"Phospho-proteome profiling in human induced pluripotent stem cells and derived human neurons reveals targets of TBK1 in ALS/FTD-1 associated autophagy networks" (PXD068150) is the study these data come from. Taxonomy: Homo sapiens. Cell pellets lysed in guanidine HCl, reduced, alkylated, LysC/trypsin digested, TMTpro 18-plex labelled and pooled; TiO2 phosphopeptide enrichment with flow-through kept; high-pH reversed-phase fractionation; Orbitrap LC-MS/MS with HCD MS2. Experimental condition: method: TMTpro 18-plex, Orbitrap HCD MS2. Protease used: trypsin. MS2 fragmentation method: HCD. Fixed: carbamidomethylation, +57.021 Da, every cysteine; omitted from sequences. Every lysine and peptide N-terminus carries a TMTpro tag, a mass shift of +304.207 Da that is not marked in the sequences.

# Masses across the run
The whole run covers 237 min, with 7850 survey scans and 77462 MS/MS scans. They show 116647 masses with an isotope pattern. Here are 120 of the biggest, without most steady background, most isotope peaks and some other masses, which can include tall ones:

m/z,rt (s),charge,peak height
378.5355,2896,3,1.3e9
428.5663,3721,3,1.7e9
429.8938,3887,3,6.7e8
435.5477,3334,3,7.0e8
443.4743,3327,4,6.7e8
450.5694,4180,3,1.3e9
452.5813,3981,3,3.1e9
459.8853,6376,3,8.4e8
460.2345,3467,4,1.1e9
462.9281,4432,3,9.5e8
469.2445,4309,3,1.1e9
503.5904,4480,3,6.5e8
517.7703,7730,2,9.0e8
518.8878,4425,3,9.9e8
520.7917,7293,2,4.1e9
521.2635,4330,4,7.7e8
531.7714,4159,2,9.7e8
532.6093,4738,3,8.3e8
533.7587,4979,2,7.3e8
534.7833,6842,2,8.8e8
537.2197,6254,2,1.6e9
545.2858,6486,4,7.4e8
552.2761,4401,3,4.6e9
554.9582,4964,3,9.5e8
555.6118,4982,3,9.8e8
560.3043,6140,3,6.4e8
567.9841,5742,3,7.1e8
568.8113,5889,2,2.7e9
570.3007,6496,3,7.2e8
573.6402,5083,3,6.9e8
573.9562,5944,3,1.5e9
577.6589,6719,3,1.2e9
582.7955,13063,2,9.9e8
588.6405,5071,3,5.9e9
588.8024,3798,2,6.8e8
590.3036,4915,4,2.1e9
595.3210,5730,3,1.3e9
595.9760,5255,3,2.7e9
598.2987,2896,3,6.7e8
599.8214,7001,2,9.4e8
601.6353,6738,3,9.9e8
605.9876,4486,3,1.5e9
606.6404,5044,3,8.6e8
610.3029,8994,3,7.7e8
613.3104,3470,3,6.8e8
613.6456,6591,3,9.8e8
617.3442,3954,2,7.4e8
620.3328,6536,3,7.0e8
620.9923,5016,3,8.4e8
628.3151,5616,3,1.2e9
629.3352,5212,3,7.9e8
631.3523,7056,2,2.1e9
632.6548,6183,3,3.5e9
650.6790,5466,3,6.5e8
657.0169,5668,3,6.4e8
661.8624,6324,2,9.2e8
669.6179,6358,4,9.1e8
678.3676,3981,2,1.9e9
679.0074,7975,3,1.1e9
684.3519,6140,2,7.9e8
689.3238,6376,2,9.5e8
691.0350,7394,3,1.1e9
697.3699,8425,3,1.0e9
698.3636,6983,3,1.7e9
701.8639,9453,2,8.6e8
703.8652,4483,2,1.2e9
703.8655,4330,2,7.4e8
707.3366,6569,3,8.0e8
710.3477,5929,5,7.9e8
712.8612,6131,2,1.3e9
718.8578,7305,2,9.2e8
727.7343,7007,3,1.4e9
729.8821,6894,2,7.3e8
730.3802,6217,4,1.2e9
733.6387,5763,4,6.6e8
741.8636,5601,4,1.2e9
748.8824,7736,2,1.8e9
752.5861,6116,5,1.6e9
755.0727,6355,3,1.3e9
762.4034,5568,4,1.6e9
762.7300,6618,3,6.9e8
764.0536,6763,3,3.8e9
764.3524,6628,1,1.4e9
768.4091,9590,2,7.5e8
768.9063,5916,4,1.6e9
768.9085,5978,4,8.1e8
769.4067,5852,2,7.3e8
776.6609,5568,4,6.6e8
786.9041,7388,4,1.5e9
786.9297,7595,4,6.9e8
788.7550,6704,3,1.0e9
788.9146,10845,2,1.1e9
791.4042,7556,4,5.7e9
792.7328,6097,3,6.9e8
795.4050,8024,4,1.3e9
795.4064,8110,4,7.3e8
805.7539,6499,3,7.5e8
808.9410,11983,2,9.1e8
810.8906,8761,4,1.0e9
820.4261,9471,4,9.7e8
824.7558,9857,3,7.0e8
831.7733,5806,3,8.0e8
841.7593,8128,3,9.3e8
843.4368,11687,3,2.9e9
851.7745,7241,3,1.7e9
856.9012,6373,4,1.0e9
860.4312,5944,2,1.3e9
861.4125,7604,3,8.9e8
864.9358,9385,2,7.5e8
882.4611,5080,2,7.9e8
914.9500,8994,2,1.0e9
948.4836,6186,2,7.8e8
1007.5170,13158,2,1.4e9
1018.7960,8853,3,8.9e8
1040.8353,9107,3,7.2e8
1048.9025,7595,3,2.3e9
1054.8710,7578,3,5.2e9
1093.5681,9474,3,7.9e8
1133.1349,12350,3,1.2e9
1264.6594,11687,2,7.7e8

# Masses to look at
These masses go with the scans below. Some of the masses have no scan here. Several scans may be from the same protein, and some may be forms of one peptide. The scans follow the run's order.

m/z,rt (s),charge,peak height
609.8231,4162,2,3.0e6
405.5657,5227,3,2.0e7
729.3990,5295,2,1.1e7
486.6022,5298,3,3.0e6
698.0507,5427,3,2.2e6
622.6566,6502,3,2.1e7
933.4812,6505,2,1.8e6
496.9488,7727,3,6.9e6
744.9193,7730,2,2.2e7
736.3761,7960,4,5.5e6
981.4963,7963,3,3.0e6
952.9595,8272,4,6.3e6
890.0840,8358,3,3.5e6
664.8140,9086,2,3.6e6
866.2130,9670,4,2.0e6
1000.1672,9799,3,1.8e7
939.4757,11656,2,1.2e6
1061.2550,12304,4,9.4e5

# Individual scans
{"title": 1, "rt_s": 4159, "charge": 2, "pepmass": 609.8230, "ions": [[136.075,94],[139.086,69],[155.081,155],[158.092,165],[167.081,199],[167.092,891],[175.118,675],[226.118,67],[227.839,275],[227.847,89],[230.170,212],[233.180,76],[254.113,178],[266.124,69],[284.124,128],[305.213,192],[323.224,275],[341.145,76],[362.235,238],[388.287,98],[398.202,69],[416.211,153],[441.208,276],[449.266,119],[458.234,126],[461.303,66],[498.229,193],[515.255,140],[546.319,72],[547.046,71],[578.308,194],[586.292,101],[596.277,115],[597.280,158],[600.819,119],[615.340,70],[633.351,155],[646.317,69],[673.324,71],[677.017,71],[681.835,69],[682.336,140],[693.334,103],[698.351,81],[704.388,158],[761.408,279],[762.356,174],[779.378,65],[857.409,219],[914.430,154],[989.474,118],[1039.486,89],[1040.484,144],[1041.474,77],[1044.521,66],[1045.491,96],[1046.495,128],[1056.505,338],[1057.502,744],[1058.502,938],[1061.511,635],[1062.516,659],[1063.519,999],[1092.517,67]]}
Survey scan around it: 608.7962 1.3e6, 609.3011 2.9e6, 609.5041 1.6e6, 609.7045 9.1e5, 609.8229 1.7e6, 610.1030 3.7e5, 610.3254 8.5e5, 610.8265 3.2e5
Peak labels:
- y(1), 175.118
- y(4), 458.234
- y(5), 515.255
- y(6), 586.292
- y(7), 673.324
- y(9), 857.409
- b(1), 362.235
- b(3), 546.319
- b(4), 633.351
- b(5), 704.388
- b(6), 761.408
- b(9), 1044.521
- y(1)-NH3, 158.092
- y(4)-NH3, 441.208
- y(5)-NH3, 498.229
- b(4)-H2O, 615.340
- parent-H2O++, 600.819
- internal-AGP, 226.118
- internal-PGE, 284.124
- internal-GPGE, 341.145
- cleaved tag, 305.213
Suggested sequence: GPSSAGPGER
Certainty: confident, 99%

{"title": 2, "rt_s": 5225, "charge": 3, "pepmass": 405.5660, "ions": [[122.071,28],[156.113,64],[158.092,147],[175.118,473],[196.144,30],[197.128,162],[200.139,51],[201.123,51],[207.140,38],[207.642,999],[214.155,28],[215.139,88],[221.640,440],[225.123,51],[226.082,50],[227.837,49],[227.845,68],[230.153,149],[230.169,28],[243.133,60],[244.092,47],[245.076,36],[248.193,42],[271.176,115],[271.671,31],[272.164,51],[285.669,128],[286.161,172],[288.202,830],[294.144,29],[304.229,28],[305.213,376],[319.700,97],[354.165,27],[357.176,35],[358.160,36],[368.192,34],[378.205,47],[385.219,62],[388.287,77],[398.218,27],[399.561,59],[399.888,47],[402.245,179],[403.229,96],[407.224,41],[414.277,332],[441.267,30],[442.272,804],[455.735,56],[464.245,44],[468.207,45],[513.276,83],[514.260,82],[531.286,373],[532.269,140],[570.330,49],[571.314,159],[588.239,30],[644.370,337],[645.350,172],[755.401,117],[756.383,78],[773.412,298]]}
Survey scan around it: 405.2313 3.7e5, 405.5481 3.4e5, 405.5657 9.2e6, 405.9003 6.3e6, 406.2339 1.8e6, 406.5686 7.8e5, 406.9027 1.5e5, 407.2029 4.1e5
Peak labels:
- y(1), 175.118
- y(2), 288.202
- y(3), 402.245
- y(4), 531.286
- y(5), 644.370
- y(6), 773.412
- b(1), 442.272
- b(1)++, 221.640
- b(2), 571.314
- b(2)++, 286.161
- b(4)++, 407.224
- b(5)++, 464.245
- y(1)-NH3, 158.092
- y(2)-NH3, 271.176
- y(3)-NH3, 385.219
- y(4)-H2O, 513.276
- y(4)-NH3, 514.260
- y(6)-H2O, 755.401
- y(6)-NH3, 756.383
- y(6)-H2O++, 378.205
- b(4)-H2O++, 398.218
- b(5)-NH3++, 455.735
- a(1), 414.277
- parent-H2O+++, 399.561
- parent-NH3+++, 399.888
- internal-EL-CO, 215.139
- internal-EL-H2O, 225.123
- internal-EN-H2O, 226.082
- internal-EL, 243.133
- internal-EN, 244.092
- internal-LEN, 357.176
- cleaved tag, 305.213
Suggested sequence: HELENLR
Certainty: leaning, 80%
Not ruled out: HEIENLR, doubtful, 20%

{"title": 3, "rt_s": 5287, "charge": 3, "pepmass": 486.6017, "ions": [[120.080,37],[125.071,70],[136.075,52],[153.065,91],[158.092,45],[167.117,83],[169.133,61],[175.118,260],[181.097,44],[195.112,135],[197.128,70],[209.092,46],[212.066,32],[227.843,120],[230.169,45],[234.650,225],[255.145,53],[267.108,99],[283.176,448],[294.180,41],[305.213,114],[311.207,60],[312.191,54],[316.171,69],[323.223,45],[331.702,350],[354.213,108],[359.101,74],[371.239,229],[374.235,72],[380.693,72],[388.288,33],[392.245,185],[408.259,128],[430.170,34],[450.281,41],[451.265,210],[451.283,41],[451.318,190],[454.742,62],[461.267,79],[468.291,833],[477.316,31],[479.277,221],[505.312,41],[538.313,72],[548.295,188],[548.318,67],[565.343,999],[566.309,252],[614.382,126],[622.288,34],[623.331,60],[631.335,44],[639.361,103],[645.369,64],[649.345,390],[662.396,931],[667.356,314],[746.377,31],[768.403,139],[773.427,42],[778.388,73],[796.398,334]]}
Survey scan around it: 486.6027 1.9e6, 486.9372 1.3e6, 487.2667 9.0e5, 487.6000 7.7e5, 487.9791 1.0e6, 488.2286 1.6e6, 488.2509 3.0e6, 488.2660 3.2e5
Peak labels:
- y(1), 175.118
- y(3), 371.239
- y(4), 468.291
- y(4)++, 234.650
- y(5), 565.343
- y(5)++, 283.176
- y(6), 662.396
- y(6)++, 331.702
- b(1), 392.245
- b(2), 479.277
- b(3), 566.309
- b(4), 667.356
- b(5), 796.398
- y(1)-NH3, 158.092
- y(3)-NH3, 354.213
- y(4)-H2O, 450.281
- y(4)-NH3, 451.265
- y(5)-NH3, 548.318
- y(6)-NH3, 645.369
- y(7)-H2O, 773.427
- b(2)-H2O, 461.267
- b(3)-H2O, 548.295
- b(4)-H2O, 649.345
- b(5)-H2O, 778.388
- a(2), 451.283
- a(3), 538.313
- a(4), 639.361
- a(5), 768.403
- internal-PP-CO, 167.117
- internal-PV-CO, 169.133
- internal-PP, 195.112
- internal-PV, 197.128
- internal-PPV, 294.180
- cleaved tag, 305.213
Suggested sequence: SSSTEPPPPVR
Certainty: confident, 99%

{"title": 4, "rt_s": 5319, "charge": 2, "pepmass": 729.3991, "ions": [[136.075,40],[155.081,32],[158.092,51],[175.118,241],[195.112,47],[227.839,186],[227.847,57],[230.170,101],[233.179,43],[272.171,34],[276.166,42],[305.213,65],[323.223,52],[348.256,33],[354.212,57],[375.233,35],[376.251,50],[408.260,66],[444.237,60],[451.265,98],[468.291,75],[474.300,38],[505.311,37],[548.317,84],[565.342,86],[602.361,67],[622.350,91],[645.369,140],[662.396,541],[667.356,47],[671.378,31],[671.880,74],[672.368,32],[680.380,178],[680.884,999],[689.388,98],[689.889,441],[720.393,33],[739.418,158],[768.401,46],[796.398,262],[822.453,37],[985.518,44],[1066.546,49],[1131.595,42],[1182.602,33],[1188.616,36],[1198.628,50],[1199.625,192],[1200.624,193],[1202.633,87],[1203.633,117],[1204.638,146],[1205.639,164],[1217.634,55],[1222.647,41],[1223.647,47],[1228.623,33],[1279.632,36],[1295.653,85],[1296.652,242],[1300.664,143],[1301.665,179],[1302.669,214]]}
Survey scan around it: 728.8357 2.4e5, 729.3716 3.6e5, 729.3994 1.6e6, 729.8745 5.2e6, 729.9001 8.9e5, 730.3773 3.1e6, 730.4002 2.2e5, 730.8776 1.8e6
The same neutral mass as scan 3, at another charge. The peaks in common include scan 3's b(4), b(5), y(1), y(4), y(5) and y(6).
Peak labels:
- y(1), 175.118
- y(4), 468.291
- y(5), 565.342
- y(6), 662.396
- y(10), 1066.546
- b(4), 667.356
- b(5), 796.398
- y(1)-NH3, 158.092
- y(3)-NH3, 354.212
- y(4)-NH3, 451.265
- y(5)-NH3, 548.317
- y(6)-NH3, 645.369
- a(5), 768.401
- parent-H2O++, 720.393
- cleaved tag, 305.213
Suggested sequence: SSSTEPPPPVR
Certainty: confident, 99%

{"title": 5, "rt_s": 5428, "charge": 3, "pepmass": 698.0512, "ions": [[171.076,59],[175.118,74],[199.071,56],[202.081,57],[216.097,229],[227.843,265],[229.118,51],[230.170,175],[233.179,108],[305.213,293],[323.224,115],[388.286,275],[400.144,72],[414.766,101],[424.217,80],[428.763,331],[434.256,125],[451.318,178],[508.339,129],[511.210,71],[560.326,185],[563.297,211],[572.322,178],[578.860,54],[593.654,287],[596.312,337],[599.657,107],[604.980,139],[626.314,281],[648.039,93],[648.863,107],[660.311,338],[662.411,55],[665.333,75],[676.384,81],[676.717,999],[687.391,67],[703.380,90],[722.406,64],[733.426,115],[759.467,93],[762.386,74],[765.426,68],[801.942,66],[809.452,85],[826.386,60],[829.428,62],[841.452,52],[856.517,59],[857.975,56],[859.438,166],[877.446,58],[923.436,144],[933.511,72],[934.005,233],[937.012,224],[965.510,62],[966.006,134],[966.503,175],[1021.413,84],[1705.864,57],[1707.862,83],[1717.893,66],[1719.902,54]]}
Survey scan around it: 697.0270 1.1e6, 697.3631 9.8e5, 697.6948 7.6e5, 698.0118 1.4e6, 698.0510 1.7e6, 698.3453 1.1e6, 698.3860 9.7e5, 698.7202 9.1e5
Peak labels:
- y(1), 451.318
- y(5)++, 578.860
- y(8)++, 765.426
- b(1), 434.256
- b(2), 563.297
- y(8)-CH4SO++, 733.426
- parent-CH4SO+++, 676.717
- cleaved tag, 305.213
Suggested sequence: EEPM(ox)ESGKEK
Certainty: fairly confident, 90%

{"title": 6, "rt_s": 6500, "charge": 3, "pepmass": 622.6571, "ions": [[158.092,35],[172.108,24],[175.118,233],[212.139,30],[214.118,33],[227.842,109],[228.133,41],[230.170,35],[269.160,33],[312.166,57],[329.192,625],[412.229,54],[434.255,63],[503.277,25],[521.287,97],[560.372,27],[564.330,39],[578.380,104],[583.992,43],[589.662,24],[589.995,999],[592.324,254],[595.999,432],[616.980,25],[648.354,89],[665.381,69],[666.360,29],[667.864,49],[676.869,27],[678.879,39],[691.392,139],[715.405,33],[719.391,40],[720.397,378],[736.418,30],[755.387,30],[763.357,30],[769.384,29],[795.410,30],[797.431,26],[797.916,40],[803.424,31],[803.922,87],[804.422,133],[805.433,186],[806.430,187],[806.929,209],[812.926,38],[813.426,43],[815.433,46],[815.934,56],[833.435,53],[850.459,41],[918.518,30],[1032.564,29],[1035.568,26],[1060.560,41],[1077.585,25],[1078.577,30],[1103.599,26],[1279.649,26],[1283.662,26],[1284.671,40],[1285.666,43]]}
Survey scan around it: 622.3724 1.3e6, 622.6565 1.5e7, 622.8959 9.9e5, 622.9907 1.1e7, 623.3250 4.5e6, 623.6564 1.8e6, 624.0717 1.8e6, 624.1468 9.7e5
Peak labels:
- y(1), 175.118
- y(3), 329.192
- y(6), 763.357
- b(1), 434.255
- b(2), 521.287
- b(3), 592.324
- b(4), 691.392
- b(5), 805.433
- b(6), 918.518
- b(7), 1032.564
- b(8), 1103.599
- b(10)++, 678.879
- b(11)++, 769.384
- y(1)-NH3, 158.092
- y(3)-NH3, 312.166
- y(4)-H3PO4, 412.229
- y(6)-H3PO4, 665.381
- y(7)-H3PO4, 736.418
- y(8)-H3PO4, 850.459
- y(10)-H3PO4, 1077.585
- y(13)-H3PO4++, 667.864
- b(2)-H2O, 503.277
- b(11)-H3PO4++, 720.397
- b(13)-H3PO4++, 797.431
- a(3), 564.330
- parent-H3PO4+++, 589.995
- parent-NH3+++, 616.980
- internal-VN, 214.118
- internal-NL, 228.133
- b(5) M+1, 806.430
Suggested sequence: ESAVNLNAPRT(ph)PGR
Certainty: confident, 99%

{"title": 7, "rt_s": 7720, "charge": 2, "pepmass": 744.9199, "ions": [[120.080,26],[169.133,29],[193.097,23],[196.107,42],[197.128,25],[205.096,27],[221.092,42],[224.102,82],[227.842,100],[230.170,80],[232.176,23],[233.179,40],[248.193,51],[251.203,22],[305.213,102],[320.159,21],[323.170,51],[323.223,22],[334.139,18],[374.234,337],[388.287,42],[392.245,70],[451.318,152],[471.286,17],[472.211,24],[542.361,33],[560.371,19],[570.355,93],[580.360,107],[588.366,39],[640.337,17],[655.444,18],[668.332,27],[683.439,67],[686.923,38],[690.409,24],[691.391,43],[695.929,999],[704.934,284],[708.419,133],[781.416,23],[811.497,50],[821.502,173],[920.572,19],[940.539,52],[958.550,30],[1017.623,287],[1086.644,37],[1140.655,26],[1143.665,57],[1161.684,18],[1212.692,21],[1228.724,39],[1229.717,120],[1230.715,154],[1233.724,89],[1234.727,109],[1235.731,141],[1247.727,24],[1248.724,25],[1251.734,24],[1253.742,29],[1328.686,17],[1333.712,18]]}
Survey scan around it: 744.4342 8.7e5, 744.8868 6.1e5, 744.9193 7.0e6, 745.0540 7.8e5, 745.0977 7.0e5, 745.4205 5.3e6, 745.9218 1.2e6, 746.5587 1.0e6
Peak labels:
- y(1), 451.318
- y(2), 580.360
- y(3), 708.419
- y(4), 821.502
- y(5), 920.572
- y(6), 1017.623
- b(1), 472.211
- b(3), 668.332
- b(4), 781.416
- y(3)-H2O, 690.409
- y(3)-NH3, 691.391
- b(2)-H3PO4, 471.286
- b(3)-H3PO4, 570.355
- b(4)-H3PO4, 683.439
- b(5)-H3PO4, 811.497
- b(6)-H3PO4, 940.539
- a(3), 640.337
- parent-H3PO4++, 695.929
- internal-PV-CO, 169.133
- internal-PV, 197.128
- cleaved tag, 305.213
Suggested sequence: S(ph)PVLQEK
Certainty: confident, 99%

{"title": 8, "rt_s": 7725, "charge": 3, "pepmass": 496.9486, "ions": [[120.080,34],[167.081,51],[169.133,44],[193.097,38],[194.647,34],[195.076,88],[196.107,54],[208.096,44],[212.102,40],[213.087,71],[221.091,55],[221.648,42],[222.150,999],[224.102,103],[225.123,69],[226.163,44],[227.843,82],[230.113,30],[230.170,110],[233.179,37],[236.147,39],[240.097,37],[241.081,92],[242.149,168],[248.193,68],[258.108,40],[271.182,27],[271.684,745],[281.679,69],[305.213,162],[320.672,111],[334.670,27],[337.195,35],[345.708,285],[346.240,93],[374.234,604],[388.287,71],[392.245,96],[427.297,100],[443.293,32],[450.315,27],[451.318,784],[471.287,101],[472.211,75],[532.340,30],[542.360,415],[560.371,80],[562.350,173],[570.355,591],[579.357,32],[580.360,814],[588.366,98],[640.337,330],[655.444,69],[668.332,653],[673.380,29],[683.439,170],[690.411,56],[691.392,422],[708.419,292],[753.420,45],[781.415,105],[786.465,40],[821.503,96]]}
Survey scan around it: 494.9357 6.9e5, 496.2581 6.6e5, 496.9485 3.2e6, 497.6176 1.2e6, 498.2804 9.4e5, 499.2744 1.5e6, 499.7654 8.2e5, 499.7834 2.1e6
Same neutral mass as scan 7, at another charge and at about the same time. Recurring here: that scan's b(1), b(3), b(4), y(1), y(2), y(3) and y(4).
Peak labels:
- y(1), 451.318
- y(1)++, 226.163
- y(2), 580.360
- y(3), 708.419
- y(4), 821.503
- b(1), 472.211
- b(3), 668.332
- b(4), 781.415
- y(2)-H2O, 562.350
- y(2)-H2O++, 281.679
- y(3)-H2O, 690.411
- y(3)-NH3, 691.392
- y(3)-H2O++, 345.708
- b(2)-H3PO4, 471.287
- b(3)-H3PO4, 570.355
- b(4)-H3PO4, 683.439
- a(3), 640.337
- a(4), 753.420
- internal-QE-CO, 230.113
- internal-QE-H2O, 240.097
- internal-LQ, 242.149
- internal-QE, 258.108
- cleaved tag, 305.213
Suggested sequence: S(ph)PVLQEK
Certainty: confident, 99%

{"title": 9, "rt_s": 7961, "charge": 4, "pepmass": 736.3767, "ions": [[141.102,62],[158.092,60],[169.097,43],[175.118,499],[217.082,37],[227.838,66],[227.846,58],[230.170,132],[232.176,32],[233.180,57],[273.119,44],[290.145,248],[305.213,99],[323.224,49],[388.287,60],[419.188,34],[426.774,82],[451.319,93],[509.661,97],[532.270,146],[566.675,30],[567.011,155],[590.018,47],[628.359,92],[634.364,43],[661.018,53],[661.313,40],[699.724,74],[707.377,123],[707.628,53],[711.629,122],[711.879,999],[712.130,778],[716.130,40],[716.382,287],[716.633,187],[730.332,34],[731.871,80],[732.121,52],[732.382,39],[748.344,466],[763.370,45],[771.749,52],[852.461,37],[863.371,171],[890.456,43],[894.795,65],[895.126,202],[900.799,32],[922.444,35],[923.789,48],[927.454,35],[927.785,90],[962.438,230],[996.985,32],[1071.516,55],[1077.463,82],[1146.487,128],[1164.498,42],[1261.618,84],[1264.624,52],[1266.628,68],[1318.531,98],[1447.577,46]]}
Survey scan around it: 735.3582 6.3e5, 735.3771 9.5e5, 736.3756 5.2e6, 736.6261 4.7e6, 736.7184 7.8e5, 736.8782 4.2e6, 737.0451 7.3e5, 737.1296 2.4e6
Peak labels:
- y(1), 175.118
- y(2), 290.145
- y(3), 419.188
- y(4), 532.270
- y(5), 661.313
- y(6), 748.344
- y(7), 863.371
- y(8), 962.438
- y(9), 1077.463
- b(2)++, 426.774
- b(5)+++, 509.661
- b(7)+++, 567.011
- b(9)+++, 661.018
- b(11)+++, 732.382
- y(1)-NH3, 158.092
- y(2)-NH3, 273.119
- y(6)-H2O, 730.332
- y(10)-H3PO4, 1146.487
- y(12)-H3PO4, 1318.531
- y(13)-H3PO4, 1447.577
- y(15)-H3PO4++, 996.985
- parent-H3PO4++++, 711.879
- parent-H2O++++, 731.871
- parent-NH3++++, 732.121
- internal-SE, 217.082
- cleaved tag, 305.213
- parent-H3PO4++++ M+1, 712.130
Suggested sequence: KN(deam)KLEGDS(ph)DVDSELEDR
Certainty: fairly confident, 85%
Not ruled out: anything else, doubtful, 15%

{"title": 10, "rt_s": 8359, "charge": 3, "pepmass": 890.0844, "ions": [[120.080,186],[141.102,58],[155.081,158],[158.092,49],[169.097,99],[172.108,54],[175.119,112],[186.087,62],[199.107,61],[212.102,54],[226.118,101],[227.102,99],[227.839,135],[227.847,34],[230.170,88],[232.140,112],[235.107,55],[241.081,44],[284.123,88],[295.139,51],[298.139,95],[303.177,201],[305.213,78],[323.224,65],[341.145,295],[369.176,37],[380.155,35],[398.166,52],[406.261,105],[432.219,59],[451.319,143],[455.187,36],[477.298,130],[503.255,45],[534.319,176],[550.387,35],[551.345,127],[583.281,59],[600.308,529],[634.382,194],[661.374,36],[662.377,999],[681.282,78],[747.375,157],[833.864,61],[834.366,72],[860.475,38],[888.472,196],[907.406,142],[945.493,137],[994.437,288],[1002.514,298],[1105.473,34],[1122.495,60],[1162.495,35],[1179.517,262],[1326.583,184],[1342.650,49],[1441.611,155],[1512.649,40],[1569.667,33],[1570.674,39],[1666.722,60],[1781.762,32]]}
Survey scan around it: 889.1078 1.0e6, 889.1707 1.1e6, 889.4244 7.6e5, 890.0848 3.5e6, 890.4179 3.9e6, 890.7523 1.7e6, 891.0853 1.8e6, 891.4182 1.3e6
Peak labels:
- y(1), 175.119
- y(2), 232.140
- y(3), 303.177
- y(4), 432.219
- y(5), 503.255
- y(6), 600.308
- y(7), 747.375
- y(8), 907.406
- y(9), 994.437
- y(10), 1122.495
- y(11), 1179.517
- y(12), 1326.583
- y(13), 1441.611
- y(14), 1512.649
- y(15), 1569.667
- y(16), 1666.722
- y(16)++, 833.864
- b(1), 406.261
- b(2), 477.298
- b(3), 534.319
- b(4), 662.377
- b(6), 888.472
- b(7), 945.493
- b(8), 1002.514
- b(12), 1342.650
- y(1)-NH3, 158.092
- y(6)-NH3, 583.281
- y(10)-NH3, 1105.473
- y(11)-NH3, 1162.495
- a(4), 634.382
- a(6), 860.475
- internal-PA-CO, 141.102
- internal-GP, 155.081
- internal-PA, 169.097
- internal-GQ, 186.087
- internal-PE-CO, 199.107
- internal-GGP, 212.102
- internal-QP, 226.118
- internal-PE, 227.102
- internal-PEG, 284.123
- internal-PAE, 298.139
- internal-PEGG, 341.145
- internal-PAEA, 369.176
- imm(F), 120.080
- cleaved tag, 305.213
- y(16)++ M+1, 834.366
- y(15) M+1, 1570.674
Suggested sequence: TAGQPEGGPGADFGQSCFPAEAGR
Certainty: confident, 99%

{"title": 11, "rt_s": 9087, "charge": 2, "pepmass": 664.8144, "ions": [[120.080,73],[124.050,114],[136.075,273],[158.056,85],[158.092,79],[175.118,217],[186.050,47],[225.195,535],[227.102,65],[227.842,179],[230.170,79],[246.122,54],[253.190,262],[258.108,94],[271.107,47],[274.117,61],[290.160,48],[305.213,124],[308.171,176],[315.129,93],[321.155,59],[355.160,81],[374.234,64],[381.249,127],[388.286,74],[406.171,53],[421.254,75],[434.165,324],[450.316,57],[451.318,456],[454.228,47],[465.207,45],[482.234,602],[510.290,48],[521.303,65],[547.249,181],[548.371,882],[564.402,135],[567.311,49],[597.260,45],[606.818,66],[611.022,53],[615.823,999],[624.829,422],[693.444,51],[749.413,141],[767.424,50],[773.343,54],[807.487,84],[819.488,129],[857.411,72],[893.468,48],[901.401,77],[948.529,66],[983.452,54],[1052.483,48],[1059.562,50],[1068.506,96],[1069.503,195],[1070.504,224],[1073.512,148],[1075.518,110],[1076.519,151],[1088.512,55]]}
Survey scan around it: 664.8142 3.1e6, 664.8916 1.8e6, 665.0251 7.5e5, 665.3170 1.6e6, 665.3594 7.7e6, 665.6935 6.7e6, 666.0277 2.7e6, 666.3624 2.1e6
Peak labels:
- y(1), 175.118
- y(4), 482.234
- y(5), 597.260
- y(7), 857.411
- y(1)-NH3, 158.092
- y(2)-NH3, 321.155
- y(4)-NH3, 465.207
- b(2)-H3PO4, 521.303
- b(4)-H3PO4, 749.413
- b(6)-H3PO4, 893.468
- parent-H3PO4++, 615.823
- imm(F), 120.080
- imm(Y), 136.075
- cleaved tag, 305.213
Suggested sequence: S(ph)FLDSGYR
Certainty: confident, 99%

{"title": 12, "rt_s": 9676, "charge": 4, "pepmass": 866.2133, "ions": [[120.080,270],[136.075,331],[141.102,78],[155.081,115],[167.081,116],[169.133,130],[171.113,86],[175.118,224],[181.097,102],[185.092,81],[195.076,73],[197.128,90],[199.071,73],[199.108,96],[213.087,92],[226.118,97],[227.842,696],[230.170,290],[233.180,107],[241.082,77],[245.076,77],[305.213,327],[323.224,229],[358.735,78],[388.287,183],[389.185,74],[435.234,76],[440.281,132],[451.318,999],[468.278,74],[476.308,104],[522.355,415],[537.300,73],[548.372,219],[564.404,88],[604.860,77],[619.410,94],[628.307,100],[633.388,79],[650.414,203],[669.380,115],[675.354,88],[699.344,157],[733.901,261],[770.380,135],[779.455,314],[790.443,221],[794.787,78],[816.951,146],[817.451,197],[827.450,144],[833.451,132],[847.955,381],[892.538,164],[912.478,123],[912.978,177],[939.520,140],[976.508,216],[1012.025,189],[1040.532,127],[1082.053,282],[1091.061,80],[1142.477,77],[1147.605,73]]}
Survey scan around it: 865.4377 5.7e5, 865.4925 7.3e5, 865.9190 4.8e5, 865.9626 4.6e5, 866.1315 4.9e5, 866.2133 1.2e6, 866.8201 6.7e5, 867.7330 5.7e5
Peak labels:
- y(1), 451.318
- y(2), 522.355
- y(3), 650.414
- y(4), 779.455
- y(5), 892.538
- y(19)++++, 628.307
- b(3)++, 476.308
- b(5)++, 604.860
- b(6)++, 669.380
- b(7)++, 733.901
- b(8)++, 790.443
- b(9)++, 847.955
- b(10)++, 912.478
- b(11)++, 976.508
- b(12)++, 1012.025
- b(13)++, 1040.532
- b(14)++, 1091.061
- b(15)++, 1147.605
- y(3)-NH3, 633.388
- b(14)-H2O++, 1082.053
- internal-DE, 245.076
- internal-IQM(ox), 389.185
- cleaved tag, 305.213
- b(10)++ M+1, 912.978
Suggested sequence: VKDQEEELDEQAGTIQM(ox)LEQAK selected as M+1
Certainty: confident, 98%

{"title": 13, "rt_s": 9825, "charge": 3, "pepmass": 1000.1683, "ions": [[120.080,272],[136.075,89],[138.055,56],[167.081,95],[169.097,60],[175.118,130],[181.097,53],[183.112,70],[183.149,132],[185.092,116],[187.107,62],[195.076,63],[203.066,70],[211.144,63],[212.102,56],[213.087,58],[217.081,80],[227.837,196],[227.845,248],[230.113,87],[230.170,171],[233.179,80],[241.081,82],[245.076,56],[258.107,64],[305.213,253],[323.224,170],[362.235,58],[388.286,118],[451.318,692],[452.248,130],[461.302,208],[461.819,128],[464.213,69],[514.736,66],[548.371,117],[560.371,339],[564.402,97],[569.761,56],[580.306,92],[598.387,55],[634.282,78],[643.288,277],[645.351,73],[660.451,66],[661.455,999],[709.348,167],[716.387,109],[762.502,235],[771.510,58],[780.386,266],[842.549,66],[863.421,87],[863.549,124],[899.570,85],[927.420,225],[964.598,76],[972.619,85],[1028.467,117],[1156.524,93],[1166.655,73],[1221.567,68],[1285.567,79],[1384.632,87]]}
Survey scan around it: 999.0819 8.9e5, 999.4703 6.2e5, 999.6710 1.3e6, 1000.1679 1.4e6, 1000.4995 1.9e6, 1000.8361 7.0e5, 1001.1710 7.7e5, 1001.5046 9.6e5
Peak labels:
- y(1), 451.318
- y(2), 564.402
- y(3), 661.455
- y(4), 762.502
- y(5), 863.549
- y(6), 964.598
- y(8), 1166.655
- b(1), 452.248
- b(2), 580.306
- b(3), 709.348
- b(4), 780.386
- b(5), 927.420
- b(6), 1028.467
- b(7), 1156.524
- b(8), 1285.567
- b(9), 1384.632
- b(3)-CH4SO, 645.351
- b(4)-CH4SO, 716.387
- b(5)-CH4SO, 863.421
- b(8)-CH4SO, 1221.567
- internal-VS-H2O, 169.097
- internal-PI-CO, 183.149
- internal-VS, 187.107
- internal-SD, 203.066
- internal-PI, 211.144
- internal-TQ-H2O, 212.102
- internal-DT, 217.081
- internal-TQ, 230.113
- internal-QE, 258.107
- imm(F), 120.080
- cleaved tag, 305.213
Suggested sequence: M(ox)QEAM(ox)TQEVSDVFSDTTTPIK
Certainty: confident, 99%

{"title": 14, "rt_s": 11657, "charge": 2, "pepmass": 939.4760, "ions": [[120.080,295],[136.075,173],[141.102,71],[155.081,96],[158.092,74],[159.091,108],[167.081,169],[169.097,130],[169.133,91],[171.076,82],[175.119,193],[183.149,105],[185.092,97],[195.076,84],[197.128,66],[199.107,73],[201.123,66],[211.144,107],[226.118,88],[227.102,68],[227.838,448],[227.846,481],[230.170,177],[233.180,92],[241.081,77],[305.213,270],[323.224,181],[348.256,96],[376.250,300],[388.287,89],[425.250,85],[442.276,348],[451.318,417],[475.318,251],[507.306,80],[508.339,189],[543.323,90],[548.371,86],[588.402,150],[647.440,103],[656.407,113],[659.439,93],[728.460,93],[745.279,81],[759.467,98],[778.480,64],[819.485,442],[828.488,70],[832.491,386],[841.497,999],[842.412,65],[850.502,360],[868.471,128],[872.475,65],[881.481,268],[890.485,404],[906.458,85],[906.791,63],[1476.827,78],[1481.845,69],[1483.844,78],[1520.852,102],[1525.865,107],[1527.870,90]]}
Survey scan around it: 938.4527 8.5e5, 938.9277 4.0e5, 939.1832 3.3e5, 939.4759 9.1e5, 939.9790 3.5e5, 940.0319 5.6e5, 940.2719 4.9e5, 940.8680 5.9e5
Peak labels:
- y(1), 175.119
- y(4), 442.276
- y(5), 543.323
- y(6), 656.407
- b(1), 376.250
- b(2), 475.318
- b(3), 588.402
- b(4), 659.439
- y(1)-NH3, 158.092
- y(4)-NH3, 425.250
- b(5)-H3PO4, 728.460
- a(1), 348.256
- parent-H3PO4++, 890.485
- cleaved tag, 305.213
Suggested sequence: AVLAS(ph)QTS(ph)LTPLGR
Certainty: tentative, 55%
Not ruled out: AVLAS(ph)QT(ph)SLTPLGR, doubtful, 35%; AVLASQT(ph)S(ph)LTPLGR, doubtful, 10%

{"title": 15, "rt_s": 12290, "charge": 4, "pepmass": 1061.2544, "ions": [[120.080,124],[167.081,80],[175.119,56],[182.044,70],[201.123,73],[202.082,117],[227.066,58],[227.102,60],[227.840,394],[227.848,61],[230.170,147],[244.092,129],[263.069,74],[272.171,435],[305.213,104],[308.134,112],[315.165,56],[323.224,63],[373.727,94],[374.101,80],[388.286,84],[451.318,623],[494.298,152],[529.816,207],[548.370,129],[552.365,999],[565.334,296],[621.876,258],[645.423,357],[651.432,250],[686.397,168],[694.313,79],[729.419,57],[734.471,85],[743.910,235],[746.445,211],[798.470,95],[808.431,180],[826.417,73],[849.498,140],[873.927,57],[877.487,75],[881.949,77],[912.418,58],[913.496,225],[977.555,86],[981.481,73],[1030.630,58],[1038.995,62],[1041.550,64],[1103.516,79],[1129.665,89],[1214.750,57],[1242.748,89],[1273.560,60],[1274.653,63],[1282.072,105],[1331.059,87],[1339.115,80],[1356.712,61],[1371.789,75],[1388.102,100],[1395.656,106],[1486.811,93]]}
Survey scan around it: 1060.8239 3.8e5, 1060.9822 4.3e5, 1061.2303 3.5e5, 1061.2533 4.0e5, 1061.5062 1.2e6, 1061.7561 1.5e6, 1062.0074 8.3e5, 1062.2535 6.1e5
Peak labels:
- y(1), 451.318
- y(2), 552.365
- y(3), 651.432
- y(4), 798.470
- y(5), 913.496
- y(6), 1041.550
- b(4), 746.445
- b(4)++, 373.727
- b(6)++, 494.298
- b(7)++, 529.816
- b(8), 1129.665
- b(8)++, 565.334
- b(9), 1242.748
- b(9)++, 621.876
- b(10), 1371.789
- b(10)++, 686.397
- b(11), 1486.811
- b(11)++, 743.910
- b(12)++, 808.431
- b(13)++, 881.949
- b(20)++, 1331.059
- y(4)-CH4SO, 734.471
- y(5)-CH4SO, 849.498
- y(6)-CH4SO, 977.555
- b(4)-NH3, 729.419
- b(20)-H3PO4++, 1282.072
- a(9), 1214.750
- internal-SL, 201.123
- internal-NS, 202.082
- internal-EN, 244.092
- internal-DM(ox), 263.069
- internal-INS, 315.165
- cleaved tag, 305.213
Suggested sequence: RIGDLQAAIEDEM(ox)ES(ph)DENEDLINSLQDM(ox)VTK
Certainty: fairly confident, 95%

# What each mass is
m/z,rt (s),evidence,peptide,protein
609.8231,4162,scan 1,GPSSAGPGER,ZNF316
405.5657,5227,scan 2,HELENLR (I or L uncertain),ANO10 (or a close relative)
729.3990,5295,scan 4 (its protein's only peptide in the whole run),SSSTEPPPPVR,CPSF7 (rests on one peptide)
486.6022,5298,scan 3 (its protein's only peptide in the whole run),SSSTEPPPPVR,CPSF7 (rests on one peptide)
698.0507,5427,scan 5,EEPM(ox)ESGKEK,ANO10
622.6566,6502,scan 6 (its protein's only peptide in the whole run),ESAVNLNAPRT(ph)PGR,FGD4 (rests on one peptide)
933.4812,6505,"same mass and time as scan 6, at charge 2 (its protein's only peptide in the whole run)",ESAVNLNAPRT(ph)PGR,FGD4 (rests on one peptide)
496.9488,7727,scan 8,S(ph)PVLQEK,ZNF316
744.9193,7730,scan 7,S(ph)PVLQEK,ZNF316
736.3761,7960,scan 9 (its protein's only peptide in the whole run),KN(deam)KLEGDS(ph)DVDSELEDR,MYO18A (rests on one peptide)
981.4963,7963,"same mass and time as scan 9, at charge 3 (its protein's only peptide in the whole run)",KN(deam)KLEGDS(ph)DVDSELEDR,MYO18A (rests on one peptide)
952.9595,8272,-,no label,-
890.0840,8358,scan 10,TAGQPEGGPGADFGQSCFPAEAGR,USP10
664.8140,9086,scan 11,S(ph)FLDSGYR,VCL
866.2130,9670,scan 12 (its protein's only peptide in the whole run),VKDQEEELDEQAGTIQM(ox)LEQAK selected as M+1,MYO18A (rests on one peptide)
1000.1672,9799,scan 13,M(ox)QEAM(ox)TQEVSDVFSDTTTPIK,VCL
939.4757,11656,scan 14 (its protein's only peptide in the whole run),AVLAS(ph)QTS(ph)LTPLGR (site uncertain),STXBP4 (rests on one peptide)
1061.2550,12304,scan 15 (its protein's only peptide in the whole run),RIGDLQAAIEDEM(ox)ES(ph)DENEDLINSLQDM(ox)VTK,MYO18A (rests on one peptide)

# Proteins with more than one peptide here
- Scans 1, 7 and 8: 2 peptides of Zinc finger protein 316 (ZNF316, A6NFI3). These scans cover residues 112-118 and 962-971 of its 1004 residues.
- Scans 2 and 5: 2 peptides of Anoctamin-10 (ANO10, Q9NW15). These scans cover residues 130-136 and 649-658 of its 660 residues. 1 of the peptides could also come from a close relative.
- Scans 9, 12 and 15: 3 peptides of Unconventional myosin-XVIIIa (MYO18A, Q92614). These scans cover residues 1551-1572, 1928-1958 and 1963-1979 of its 2054 residues.
- Scans 11 and 13: 2 peptides of Vinculin (VCL, P18206). These scans cover residues 587-607 and 816-823 of its 1134 residues.